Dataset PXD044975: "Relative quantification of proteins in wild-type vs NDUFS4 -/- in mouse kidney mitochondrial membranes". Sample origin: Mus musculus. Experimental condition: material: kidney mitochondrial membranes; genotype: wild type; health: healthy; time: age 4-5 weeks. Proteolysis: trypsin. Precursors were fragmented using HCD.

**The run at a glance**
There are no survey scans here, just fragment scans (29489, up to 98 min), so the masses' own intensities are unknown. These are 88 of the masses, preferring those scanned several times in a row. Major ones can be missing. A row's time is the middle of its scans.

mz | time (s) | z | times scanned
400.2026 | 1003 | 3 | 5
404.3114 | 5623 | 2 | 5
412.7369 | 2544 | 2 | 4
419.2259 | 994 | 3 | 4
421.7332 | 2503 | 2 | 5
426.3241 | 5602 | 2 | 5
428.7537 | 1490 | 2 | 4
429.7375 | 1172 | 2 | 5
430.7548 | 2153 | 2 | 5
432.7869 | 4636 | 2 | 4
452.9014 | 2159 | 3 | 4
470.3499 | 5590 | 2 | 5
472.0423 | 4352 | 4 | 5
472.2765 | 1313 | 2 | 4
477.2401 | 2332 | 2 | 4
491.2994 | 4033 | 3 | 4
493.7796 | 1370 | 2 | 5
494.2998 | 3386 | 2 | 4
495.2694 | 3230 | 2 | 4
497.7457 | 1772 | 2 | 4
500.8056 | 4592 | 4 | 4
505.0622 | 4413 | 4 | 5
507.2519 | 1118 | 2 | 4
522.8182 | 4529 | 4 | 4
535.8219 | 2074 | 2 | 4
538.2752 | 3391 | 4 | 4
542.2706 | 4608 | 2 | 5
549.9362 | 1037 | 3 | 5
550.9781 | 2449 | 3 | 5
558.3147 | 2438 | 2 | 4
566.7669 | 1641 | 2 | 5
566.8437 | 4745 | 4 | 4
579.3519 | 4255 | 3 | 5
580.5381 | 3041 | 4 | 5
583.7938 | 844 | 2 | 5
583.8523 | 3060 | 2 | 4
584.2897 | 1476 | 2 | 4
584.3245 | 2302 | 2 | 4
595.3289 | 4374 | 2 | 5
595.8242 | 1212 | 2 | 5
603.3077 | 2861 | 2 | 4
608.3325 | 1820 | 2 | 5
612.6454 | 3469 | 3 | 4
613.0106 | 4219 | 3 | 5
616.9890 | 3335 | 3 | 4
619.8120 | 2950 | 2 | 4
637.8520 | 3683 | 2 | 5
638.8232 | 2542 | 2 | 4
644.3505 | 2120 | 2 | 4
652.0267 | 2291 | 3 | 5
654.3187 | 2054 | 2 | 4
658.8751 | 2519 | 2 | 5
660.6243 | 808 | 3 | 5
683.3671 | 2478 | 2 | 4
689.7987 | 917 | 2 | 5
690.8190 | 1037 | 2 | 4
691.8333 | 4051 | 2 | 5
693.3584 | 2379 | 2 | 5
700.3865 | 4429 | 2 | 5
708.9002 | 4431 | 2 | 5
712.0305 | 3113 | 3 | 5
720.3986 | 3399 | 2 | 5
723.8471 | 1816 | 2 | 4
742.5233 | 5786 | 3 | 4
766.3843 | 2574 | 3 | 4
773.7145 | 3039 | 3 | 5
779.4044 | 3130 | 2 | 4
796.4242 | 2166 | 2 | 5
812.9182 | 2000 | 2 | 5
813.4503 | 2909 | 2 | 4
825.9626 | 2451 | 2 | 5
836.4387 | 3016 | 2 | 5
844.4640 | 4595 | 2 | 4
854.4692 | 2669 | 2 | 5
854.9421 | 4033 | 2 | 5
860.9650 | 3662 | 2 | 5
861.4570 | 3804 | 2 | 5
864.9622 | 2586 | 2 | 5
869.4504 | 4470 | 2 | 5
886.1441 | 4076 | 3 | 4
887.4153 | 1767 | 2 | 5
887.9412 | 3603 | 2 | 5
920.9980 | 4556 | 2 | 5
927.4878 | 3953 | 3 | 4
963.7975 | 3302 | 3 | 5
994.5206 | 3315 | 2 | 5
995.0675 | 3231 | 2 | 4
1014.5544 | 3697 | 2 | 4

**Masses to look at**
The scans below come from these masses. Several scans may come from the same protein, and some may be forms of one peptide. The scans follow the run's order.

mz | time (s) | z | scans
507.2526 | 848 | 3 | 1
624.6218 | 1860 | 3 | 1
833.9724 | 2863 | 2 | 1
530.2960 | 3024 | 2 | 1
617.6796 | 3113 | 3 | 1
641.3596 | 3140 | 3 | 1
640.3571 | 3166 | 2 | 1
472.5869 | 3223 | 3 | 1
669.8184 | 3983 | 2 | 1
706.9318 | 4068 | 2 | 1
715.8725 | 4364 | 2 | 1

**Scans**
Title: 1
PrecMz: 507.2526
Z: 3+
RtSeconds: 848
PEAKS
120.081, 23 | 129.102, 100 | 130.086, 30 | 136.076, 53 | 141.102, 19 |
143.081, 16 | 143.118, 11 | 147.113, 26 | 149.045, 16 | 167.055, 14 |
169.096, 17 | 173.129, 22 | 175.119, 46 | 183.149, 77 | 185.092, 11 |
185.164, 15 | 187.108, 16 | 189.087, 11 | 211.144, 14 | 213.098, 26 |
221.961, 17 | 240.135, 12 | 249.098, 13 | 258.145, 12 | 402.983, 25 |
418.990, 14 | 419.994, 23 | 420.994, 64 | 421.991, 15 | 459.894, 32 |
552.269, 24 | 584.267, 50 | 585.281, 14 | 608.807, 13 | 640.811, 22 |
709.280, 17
What each peak is:
y1+ +R 175.119
y5+ 709.280
y10++ 584.267
y11++ +L 640.811
y12+++ +P 459.894
b2+ +AA 143.081
b3+ +P 240.135
b12++ 608.807
y10-CH4SO++ 552.269
Best candidate: AAPLGTTAKEEM[Oxidation]ER - 85%
Protein: Succinate dehydrogenase cytochrome b560 subunit, mitochondrial (Sdhc, Q9CZB0)

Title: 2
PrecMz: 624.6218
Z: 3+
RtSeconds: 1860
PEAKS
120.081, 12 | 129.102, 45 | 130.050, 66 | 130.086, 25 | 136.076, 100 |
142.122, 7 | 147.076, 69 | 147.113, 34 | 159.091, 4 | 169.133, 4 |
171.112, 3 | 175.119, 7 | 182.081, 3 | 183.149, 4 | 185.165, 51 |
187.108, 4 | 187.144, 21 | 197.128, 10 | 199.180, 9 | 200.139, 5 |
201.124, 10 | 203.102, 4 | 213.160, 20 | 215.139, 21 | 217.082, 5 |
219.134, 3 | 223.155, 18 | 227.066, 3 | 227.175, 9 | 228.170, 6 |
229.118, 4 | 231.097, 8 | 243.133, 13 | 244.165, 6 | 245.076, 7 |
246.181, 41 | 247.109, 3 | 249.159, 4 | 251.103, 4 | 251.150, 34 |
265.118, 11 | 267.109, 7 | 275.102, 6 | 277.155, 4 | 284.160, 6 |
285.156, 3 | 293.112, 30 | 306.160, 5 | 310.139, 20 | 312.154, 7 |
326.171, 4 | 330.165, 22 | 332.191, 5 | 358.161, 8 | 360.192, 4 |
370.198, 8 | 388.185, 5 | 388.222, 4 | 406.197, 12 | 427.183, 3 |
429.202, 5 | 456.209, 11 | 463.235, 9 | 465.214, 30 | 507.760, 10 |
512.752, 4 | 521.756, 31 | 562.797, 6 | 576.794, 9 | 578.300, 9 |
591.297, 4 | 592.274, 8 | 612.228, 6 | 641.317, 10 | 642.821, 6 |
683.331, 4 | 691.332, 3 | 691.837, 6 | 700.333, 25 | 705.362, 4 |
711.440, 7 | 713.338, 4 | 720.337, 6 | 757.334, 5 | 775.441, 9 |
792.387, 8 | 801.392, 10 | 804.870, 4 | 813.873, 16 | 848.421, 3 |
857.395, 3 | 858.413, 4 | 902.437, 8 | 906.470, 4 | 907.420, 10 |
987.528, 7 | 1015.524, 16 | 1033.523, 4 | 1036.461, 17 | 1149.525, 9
What each peak is:
y1+ +Q 147.076
y2+ +Y 310.139
b2+ +HL 251.150
b8++ 465.214
b9++ +L 521.756
b10++ +L 578.300
b11++ +E 642.821
b12++ +D 700.333
y1-NH3+ 130.050
y2-NH3+ 293.112
b3-H2O+ 370.198
b4-H2O++ 229.118
b8-H2O++ 456.209
b9-H2O++ 512.752
b12-H2O++ 691.332
a2+ 223.155
SEL-H2O internal 312.154
SEL internal 330.165
LED internal 358.161
immonium Y 136.076
Best candidate: HLHSTHSELLEDYYQ - 99%
Protein: ATP-binding cassette sub-family D member 3 (Abcd3, P55096)

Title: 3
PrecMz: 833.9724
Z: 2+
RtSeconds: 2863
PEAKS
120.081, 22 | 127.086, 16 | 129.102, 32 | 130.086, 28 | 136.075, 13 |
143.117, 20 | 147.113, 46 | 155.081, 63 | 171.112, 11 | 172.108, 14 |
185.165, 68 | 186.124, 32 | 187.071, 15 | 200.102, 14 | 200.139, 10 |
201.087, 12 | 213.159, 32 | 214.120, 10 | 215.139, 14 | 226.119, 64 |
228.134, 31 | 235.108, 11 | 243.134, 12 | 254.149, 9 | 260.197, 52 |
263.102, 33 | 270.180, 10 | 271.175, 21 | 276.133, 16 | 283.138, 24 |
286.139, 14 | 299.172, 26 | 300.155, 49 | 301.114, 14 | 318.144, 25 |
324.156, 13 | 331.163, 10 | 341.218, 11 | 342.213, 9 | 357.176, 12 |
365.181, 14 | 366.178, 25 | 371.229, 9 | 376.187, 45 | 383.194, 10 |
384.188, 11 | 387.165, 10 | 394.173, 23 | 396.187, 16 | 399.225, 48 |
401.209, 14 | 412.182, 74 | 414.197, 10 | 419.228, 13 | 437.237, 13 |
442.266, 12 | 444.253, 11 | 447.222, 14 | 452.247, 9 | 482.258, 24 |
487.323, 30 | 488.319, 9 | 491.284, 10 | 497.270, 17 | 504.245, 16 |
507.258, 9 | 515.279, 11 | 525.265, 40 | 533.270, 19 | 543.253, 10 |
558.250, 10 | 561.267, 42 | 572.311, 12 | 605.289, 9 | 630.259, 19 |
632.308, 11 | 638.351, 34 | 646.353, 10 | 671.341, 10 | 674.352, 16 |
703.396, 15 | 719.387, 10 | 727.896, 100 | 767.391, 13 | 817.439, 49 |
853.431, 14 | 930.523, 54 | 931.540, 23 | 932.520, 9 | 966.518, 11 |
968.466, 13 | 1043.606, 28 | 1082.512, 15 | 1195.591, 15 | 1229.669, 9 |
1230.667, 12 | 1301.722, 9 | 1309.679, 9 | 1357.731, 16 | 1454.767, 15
What each peak is:
y1+ +K 147.113
y2+ +I 260.197
y4+ +NI 487.323
y6+ +TD 703.396
y7+ +N 817.439
y8+ +I 930.523
y9+ +I 1043.606
y11+ +GE 1229.669
y13+ +GA 1357.731
y14++ +P 727.896
b2+ +LV 213.159
y1-H2O+ 129.102
y1-NH3+ 130.086
y14-NH3++ 719.387
a2+ 185.165
PGA internal 226.119
VPG internal 254.149
PGAG internal 283.138
GEI internal 300.155
IIN internal 341.218
PGAGE internal 412.182
IINT internal 442.266
PGAGEI internal 525.265
y11+ iso1 1230.667
Best candidate: LVPGAGEIINTDNIIK - 99%
Protein: ATP-binding cassette sub-family D member 3 (Abcd3, P55096)

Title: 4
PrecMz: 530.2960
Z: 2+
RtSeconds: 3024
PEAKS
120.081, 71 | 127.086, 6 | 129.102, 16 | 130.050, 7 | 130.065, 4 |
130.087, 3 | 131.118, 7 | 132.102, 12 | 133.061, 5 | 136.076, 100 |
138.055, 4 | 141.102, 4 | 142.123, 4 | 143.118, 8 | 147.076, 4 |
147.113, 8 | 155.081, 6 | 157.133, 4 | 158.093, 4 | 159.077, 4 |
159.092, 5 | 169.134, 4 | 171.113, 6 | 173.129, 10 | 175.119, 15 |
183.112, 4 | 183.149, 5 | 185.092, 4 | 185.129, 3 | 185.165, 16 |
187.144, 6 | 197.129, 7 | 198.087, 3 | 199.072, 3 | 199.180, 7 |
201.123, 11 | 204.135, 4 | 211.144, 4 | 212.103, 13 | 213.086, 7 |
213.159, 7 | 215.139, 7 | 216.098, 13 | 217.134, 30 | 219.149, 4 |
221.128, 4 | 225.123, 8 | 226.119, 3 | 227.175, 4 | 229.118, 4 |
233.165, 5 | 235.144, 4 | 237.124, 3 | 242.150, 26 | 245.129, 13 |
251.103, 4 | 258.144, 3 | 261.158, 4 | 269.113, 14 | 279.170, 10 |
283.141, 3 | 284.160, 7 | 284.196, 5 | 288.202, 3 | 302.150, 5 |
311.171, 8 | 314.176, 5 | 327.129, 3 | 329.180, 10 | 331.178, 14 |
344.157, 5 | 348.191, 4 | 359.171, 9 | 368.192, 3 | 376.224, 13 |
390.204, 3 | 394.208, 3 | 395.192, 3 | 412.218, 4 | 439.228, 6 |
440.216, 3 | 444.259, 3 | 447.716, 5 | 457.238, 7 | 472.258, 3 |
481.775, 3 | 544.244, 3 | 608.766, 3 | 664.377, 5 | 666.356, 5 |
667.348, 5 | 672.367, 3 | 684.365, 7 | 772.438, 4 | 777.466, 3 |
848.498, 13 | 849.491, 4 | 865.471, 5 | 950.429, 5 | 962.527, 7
What each peak is:
y1+ +L 132.102
y2+ +F 279.170
y3+ +P 376.224
b2+ +IQ 242.150
b3+ +S 329.180
b4+ +Q 457.238
b7+ +IGG 684.365
y2-H2O+ 261.158
b2-NH3+ 225.123
b3-H2O+ 311.171
b4-H2O+ 439.228
b4-NH3+ 440.216
b7-H2O+ 666.356
b7-NH3+ 667.348
GGP internal 212.103
GPF internal 302.150
QSQ internal 344.157
GGPF internal 359.171
immonium F 120.081
Best candidate: IQSQIGGPFL - 99%
Protein: Mitochondrial nicotinamide adenine dinucleotide transporter SLC25A51 (Slc25a51, Q5HZI9)

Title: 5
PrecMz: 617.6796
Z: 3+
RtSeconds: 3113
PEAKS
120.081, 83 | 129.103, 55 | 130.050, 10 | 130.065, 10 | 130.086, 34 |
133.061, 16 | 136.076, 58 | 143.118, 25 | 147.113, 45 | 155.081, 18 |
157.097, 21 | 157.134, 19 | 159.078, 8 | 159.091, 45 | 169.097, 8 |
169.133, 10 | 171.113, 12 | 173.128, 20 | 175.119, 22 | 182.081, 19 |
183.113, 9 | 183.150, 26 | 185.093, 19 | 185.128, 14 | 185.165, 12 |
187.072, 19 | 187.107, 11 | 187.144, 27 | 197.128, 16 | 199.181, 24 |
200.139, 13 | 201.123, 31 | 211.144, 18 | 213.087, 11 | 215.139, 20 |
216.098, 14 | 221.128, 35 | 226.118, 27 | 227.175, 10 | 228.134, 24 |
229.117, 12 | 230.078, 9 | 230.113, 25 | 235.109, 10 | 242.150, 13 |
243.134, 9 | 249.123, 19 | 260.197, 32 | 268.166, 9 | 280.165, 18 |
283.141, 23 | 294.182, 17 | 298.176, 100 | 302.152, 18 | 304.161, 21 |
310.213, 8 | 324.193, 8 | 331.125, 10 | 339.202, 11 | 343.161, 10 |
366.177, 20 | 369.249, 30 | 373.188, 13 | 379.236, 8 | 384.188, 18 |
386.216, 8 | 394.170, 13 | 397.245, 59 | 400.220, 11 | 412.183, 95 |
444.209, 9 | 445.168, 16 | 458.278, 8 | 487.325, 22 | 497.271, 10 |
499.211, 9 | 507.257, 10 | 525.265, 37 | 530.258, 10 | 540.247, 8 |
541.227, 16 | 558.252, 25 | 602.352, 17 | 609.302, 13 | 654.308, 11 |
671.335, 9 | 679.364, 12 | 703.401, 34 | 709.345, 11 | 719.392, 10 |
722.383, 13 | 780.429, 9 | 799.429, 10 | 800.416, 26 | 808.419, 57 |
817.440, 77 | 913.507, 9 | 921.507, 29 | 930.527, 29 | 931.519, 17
Against scan 3, the neutral mass is about 184.09 Da heavier. Recurring here: scan 3's y1+, y2+, y4+, y6+, y7+ and y8+. Shifted by that mass: scan 3's b2+ to 397.245 (b4+ here).
What each peak is:
y1+ +K 147.113
y2+ +I 260.197
y3++ +I 187.144
y4+ +N 487.325
y5+ +D 602.352
y6+ +T 703.401
y7+ +N 817.440
y8+ +I 930.527
b2+ +SP 185.093
b3+ +L 298.176
b4+ +V 397.245
b9+ 808.419
b10+ +I 921.507
y1-H2O+ 129.103
y1-NH3+ 130.086
y7-H2O+ 799.429
y7-NH3+ 800.416
y7-H2O++ 400.220
y8-NH3+ 913.507
y14-NH3++ 719.392
b3-H2O+ 280.165
b4-H2O+ 379.236
a2+ 157.097
a4+ 369.249
a9+ 780.429
PGA internal 226.118
PGAG internal 283.141
PLV internal 310.213
NTD internal 331.125
DNI internal 343.161
PGAGE internal 412.183
INTD internal 444.209
NTDN internal 445.168
PGAGEI internal 525.265
Best candidate: SPLVPGAGEIINTDNIIK - 99%
Protein: ATP-binding cassette sub-family D member 3 (Abcd3, P55096)

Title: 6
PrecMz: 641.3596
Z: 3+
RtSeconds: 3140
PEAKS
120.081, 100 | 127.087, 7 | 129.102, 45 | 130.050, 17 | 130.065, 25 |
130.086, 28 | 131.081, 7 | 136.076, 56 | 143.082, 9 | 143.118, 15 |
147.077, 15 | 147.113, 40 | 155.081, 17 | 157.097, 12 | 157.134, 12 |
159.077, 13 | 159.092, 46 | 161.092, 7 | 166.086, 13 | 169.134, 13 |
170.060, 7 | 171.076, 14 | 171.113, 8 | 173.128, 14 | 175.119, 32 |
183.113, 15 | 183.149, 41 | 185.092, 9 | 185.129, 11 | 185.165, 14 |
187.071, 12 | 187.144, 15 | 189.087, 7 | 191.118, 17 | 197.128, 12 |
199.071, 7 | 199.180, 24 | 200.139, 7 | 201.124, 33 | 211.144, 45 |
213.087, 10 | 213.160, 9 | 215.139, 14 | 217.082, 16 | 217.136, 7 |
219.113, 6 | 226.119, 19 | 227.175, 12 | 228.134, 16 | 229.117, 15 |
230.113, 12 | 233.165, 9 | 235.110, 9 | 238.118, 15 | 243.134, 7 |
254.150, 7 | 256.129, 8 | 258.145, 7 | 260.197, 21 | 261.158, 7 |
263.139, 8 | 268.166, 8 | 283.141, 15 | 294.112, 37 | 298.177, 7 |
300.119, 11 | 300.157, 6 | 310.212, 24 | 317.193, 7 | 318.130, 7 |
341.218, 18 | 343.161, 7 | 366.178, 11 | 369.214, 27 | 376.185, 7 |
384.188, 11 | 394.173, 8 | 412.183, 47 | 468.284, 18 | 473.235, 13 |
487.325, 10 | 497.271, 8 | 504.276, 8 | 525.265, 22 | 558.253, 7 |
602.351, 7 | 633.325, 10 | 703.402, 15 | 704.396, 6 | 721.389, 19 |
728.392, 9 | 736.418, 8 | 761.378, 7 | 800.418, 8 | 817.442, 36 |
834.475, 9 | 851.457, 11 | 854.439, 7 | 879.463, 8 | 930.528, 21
Relative to scan 5, the neutral mass is about 71.04 Da heavier. The peaks in common include that scan's y1+, y2+, y3++, y4+, y5+, y6+, y7+ and y8+. Moved by the same mass: that scan's b2+ to 256.129 (b3+ here), b3+ to 369.214 (b4+ here), b4+ to 468.284 (b5+ here), b9+ to 879.463 (b10+ here).
What each peak is:
y1+ +K 147.113
y2+ +I 260.197
y3++ +I 187.144
y4+ +N 487.325
y5+ +D 602.351
y6+ +T 703.402
y7+ +N 817.442
y8+ +I 930.528
b2+ +AS 159.077
b3+ +P 256.129
b4+ +L 369.214
b5+ +V 468.284
b10+ 879.463
y1-H2O+ 129.102
y1-NH3+ 130.086
y7-NH3+ 800.418
b3-H2O+ 238.118
a2+ 131.081
a3+ 228.134
a4+ 341.218
Best candidate: ASPLVPGAGEIINTDNIIK - 99%
Protein: ATP-binding cassette sub-family D member 3 (Abcd3, P55096)

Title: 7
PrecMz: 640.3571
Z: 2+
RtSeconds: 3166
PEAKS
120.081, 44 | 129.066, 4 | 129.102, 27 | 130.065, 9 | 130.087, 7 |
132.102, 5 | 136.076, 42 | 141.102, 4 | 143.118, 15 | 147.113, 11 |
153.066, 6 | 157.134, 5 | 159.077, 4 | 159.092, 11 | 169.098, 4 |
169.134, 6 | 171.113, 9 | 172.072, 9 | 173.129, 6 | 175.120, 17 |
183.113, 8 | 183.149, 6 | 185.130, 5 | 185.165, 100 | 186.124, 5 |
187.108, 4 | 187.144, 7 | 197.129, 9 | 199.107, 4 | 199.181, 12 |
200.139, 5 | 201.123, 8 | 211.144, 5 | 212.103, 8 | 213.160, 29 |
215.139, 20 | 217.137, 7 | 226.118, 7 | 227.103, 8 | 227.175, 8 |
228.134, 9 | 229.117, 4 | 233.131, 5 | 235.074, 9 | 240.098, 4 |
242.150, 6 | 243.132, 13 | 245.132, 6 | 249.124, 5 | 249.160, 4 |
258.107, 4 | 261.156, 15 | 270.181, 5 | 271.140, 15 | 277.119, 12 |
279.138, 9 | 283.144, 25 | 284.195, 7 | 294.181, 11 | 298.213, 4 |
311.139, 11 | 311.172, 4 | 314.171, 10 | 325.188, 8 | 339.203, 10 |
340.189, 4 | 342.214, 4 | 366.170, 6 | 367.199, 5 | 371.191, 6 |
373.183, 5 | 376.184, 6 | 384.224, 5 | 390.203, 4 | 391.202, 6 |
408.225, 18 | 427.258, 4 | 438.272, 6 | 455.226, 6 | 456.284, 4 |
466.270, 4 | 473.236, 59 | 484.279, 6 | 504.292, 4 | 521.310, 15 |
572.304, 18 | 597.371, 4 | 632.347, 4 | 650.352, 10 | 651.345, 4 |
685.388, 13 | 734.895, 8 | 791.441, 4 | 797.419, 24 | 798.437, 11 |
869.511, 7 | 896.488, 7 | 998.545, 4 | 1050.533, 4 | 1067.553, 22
What each peak is:
y1+ +K 147.113
y2+ +F 294.181
y3+ +N 408.225
y4+ +L 521.310
y5+ +E 650.352
y6+ +F 797.419
y7+ +V 896.488
y9+ +GN 1067.553
b2+ +LV 213.160
b3+ +G 270.181
b4+ +N 384.224
y1-H2O+ 129.102
y1-NH3+ 130.087
y3-NH3+ 391.202
y5-H2O+ 632.347
y9-NH3+ 1050.533
b4-NH3+ 367.199
b5-NH3+ 466.270
a2+ 185.165
VGN internal 271.140
VFE internal 376.184
FEL internal 390.203
immonium F 120.081
Best candidate: LVGNVFELNFK - 99%
Protein: Dolichyl-diphosphooligosaccharide--protein glycosyltransferase subunit 2 (Rpn2, Q9DBG6)

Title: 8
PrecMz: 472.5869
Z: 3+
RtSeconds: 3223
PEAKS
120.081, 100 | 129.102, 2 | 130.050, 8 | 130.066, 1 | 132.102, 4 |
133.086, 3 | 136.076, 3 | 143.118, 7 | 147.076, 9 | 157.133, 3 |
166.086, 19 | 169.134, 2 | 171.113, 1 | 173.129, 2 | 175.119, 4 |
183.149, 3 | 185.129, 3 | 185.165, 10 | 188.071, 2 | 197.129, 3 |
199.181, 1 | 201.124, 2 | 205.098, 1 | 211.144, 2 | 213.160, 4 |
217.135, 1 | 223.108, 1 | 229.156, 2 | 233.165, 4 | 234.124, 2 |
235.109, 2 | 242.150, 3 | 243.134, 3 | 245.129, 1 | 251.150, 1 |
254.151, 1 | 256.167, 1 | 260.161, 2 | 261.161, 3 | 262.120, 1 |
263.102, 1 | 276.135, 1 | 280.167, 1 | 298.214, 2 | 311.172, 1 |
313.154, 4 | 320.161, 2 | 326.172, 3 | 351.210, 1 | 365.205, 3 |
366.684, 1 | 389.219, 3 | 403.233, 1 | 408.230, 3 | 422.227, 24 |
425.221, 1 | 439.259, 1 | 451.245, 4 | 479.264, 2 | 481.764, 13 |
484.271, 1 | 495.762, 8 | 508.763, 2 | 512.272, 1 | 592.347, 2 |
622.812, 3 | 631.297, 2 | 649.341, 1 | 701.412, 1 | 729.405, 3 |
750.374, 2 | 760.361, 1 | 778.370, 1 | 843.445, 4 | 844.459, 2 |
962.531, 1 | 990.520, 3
What each peak is:
y1+ +F 166.086
y2+ +F 313.154
b2+ +LV 213.160
b4+ +EH 479.264
b5+ +L 592.347
b6+ +H 729.405
b6++ 365.205
b7+ +N 843.445
b7++ 422.227
b8+ +F 990.520
b8++ 495.762
y3-H2O+ 408.230
a2+ 185.165
a6+ 701.412
FI-CO internal 233.165
NF-CO internal 234.124
HL internal 251.150
FI internal 261.161
NF internal 262.120
immonium F 120.081
Best candidate: LVEHLHNFIFF - 99%
Protein: ATP-binding cassette sub-family D member 3 (Abcd3, P55096)

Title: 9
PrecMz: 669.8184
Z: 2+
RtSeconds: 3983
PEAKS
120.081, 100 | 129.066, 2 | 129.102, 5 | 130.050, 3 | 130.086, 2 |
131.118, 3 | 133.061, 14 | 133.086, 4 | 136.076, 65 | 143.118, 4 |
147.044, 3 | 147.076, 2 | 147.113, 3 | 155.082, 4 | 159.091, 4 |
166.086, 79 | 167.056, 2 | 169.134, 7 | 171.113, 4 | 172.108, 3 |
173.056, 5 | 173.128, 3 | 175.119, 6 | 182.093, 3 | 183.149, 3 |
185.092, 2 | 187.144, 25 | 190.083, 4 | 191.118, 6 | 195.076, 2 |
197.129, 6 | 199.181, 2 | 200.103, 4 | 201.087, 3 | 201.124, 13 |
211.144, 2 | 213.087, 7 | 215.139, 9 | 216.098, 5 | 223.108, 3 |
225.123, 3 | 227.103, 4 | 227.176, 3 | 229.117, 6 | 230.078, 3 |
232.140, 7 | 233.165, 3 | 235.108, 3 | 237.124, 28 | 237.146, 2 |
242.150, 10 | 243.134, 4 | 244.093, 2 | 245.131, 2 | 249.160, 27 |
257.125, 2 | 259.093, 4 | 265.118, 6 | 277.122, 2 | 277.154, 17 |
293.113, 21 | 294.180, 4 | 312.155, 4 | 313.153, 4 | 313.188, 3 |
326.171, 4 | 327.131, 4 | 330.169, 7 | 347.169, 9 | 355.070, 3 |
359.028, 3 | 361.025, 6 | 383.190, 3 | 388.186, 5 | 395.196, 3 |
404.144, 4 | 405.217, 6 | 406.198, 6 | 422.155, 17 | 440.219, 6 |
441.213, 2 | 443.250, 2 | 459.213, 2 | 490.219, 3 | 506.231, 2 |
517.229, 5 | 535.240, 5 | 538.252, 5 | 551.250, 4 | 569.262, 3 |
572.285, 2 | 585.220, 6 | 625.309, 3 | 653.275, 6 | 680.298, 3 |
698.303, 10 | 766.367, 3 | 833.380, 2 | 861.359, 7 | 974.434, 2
What each peak is:
y1+ +F 166.086
y2+ +A 237.124
b2+ +YL 277.154
b3+ +Y 440.219
b4+ +E 569.262
b5+ +E 698.303
b6+ +Y 861.359
y3-H2O+ 347.169
b4-H2O+ 551.250
b5-H2O+ 680.298
a2+ 249.160
QA-CO internal 172.108
QA internal 200.103
LQ internal 242.150
EE internal 259.093
YE-CO internal 265.118
YE internal 293.113
LQA internal 313.188
LYE-H2O internal 388.186
YEE-H2O internal 404.144
LYE internal 406.198
YEE internal 422.155
LYEE internal 535.240
YEEY internal 585.220
immonium F 120.081
immonium Y 136.076
Best candidate: YLYEEYLQAF - 99%
Protein: ATP-binding cassette sub-family D member 3 (Abcd3, P55096)

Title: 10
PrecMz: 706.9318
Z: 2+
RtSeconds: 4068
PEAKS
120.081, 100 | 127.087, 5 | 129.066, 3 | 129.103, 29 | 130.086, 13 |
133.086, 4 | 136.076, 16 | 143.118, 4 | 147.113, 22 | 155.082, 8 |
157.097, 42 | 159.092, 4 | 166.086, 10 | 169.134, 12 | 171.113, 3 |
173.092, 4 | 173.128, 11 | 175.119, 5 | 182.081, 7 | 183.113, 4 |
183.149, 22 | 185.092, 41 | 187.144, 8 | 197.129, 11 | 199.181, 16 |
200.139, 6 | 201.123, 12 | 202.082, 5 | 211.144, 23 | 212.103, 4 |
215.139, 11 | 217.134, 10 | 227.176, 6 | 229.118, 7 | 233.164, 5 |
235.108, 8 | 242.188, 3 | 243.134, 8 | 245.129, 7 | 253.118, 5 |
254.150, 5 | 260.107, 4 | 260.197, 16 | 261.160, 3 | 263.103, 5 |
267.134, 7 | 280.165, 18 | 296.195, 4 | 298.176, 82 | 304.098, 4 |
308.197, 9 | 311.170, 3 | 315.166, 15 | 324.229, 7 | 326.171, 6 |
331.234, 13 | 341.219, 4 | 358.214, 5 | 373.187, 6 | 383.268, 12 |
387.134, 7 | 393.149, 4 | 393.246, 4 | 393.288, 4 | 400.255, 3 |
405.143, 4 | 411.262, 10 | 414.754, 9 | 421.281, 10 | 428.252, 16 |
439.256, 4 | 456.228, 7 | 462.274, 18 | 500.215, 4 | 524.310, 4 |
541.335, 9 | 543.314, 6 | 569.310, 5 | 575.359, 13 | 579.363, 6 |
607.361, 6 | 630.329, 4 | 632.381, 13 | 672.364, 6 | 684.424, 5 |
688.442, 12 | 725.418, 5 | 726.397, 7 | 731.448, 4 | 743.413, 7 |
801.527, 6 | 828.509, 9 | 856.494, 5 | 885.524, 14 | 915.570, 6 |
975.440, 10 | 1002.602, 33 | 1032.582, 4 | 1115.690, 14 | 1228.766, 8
What each peak is:
y1+ +K 147.113
y2+ +L 260.197
y3+ +A 331.234
y4+ +M 462.274
y5+ +I 575.359
y6+ +I 688.442
y7+ +I 801.527
y8+ +N 915.570
y9+ +S 1002.602
y10+ +I 1115.690
y11+ +L 1228.766
b2+ +SP 185.092
b3+ +L 298.176
b4+ +I 411.262
b7+ +SNI 725.418
y1-H2O+ 129.103
y1-NH3+ 130.086
y2-H2O+ 242.188
b3-H2O+ 280.165
b4-H2O+ 393.246
a2+ 157.097
a4+ 383.268
ISN internal 315.166
PLI internal 324.229
NII internal 341.219
IIM internal 358.214
LISN internal 428.252
Best candidate: SPLISNIIIMALK - 99%
Protein: 3 beta-hydroxysteroid dehydrogenase/Delta 5-->4-isomerase type 2 (Hsd3b2, P26149)

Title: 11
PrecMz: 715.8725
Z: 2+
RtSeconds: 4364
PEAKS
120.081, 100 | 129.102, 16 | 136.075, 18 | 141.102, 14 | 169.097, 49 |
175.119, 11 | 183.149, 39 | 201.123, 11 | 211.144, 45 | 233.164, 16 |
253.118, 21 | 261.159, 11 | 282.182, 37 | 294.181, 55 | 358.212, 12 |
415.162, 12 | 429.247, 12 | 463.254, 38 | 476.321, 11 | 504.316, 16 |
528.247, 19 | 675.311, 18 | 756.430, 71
What each peak is:
y2+ +FS 253.118
y4+ +PL 463.254
y7+ +PPV 756.430
b4+ 415.162
b5+ +L 528.247
b6+ +F 675.311
PA-CO internal 141.102
PA internal 169.097
PL-CO internal 183.149
PL internal 211.144
LF-CO internal 233.164
LF internal 261.159
PAL internal 282.182
PPV internal 294.181
LFP internal 358.212
PALF internal 429.247
PPVPL internal 504.316
immonium F 120.081
Best candidate: MDPALFPPVPLFS - 90%
Protein: Mannosyl-oligosaccharide glucosidase (Mogs, Q80UM7)

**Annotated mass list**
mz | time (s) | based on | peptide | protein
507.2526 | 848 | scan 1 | AAPLGTTAKEEM[Oxidation]ER | Sdhc
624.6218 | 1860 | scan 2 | HLHSTHSELLEDYYQ | Abcd3
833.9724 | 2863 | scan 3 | LVPGAGEIINTDNIIK | Abcd3
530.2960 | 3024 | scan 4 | IQSQIGGPFL | Slc25a51
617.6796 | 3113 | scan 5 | SPLVPGAGEIINTDNIIK | Abcd3
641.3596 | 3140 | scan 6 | ASPLVPGAGEIINTDNIIK | Abcd3
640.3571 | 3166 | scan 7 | LVGNVFELNFK | Rpn2
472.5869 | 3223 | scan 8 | LVEHLHNFIFF | Abcd3
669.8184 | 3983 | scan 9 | YLYEEYLQAF | Abcd3
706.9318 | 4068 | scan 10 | SPLISNIIIMALK | Hsd3b2
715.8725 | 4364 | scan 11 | MDPALFPPVPLFS | Mogs

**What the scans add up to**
- Scans 2, 3, 5, 6, 8 and 9: 6 peptides of ATP-binding cassette sub-family D member 3 (Abcd3, P55096). These scans cover residues 161-170, 299-309, 345-359 and 423-441 of its 659 residues.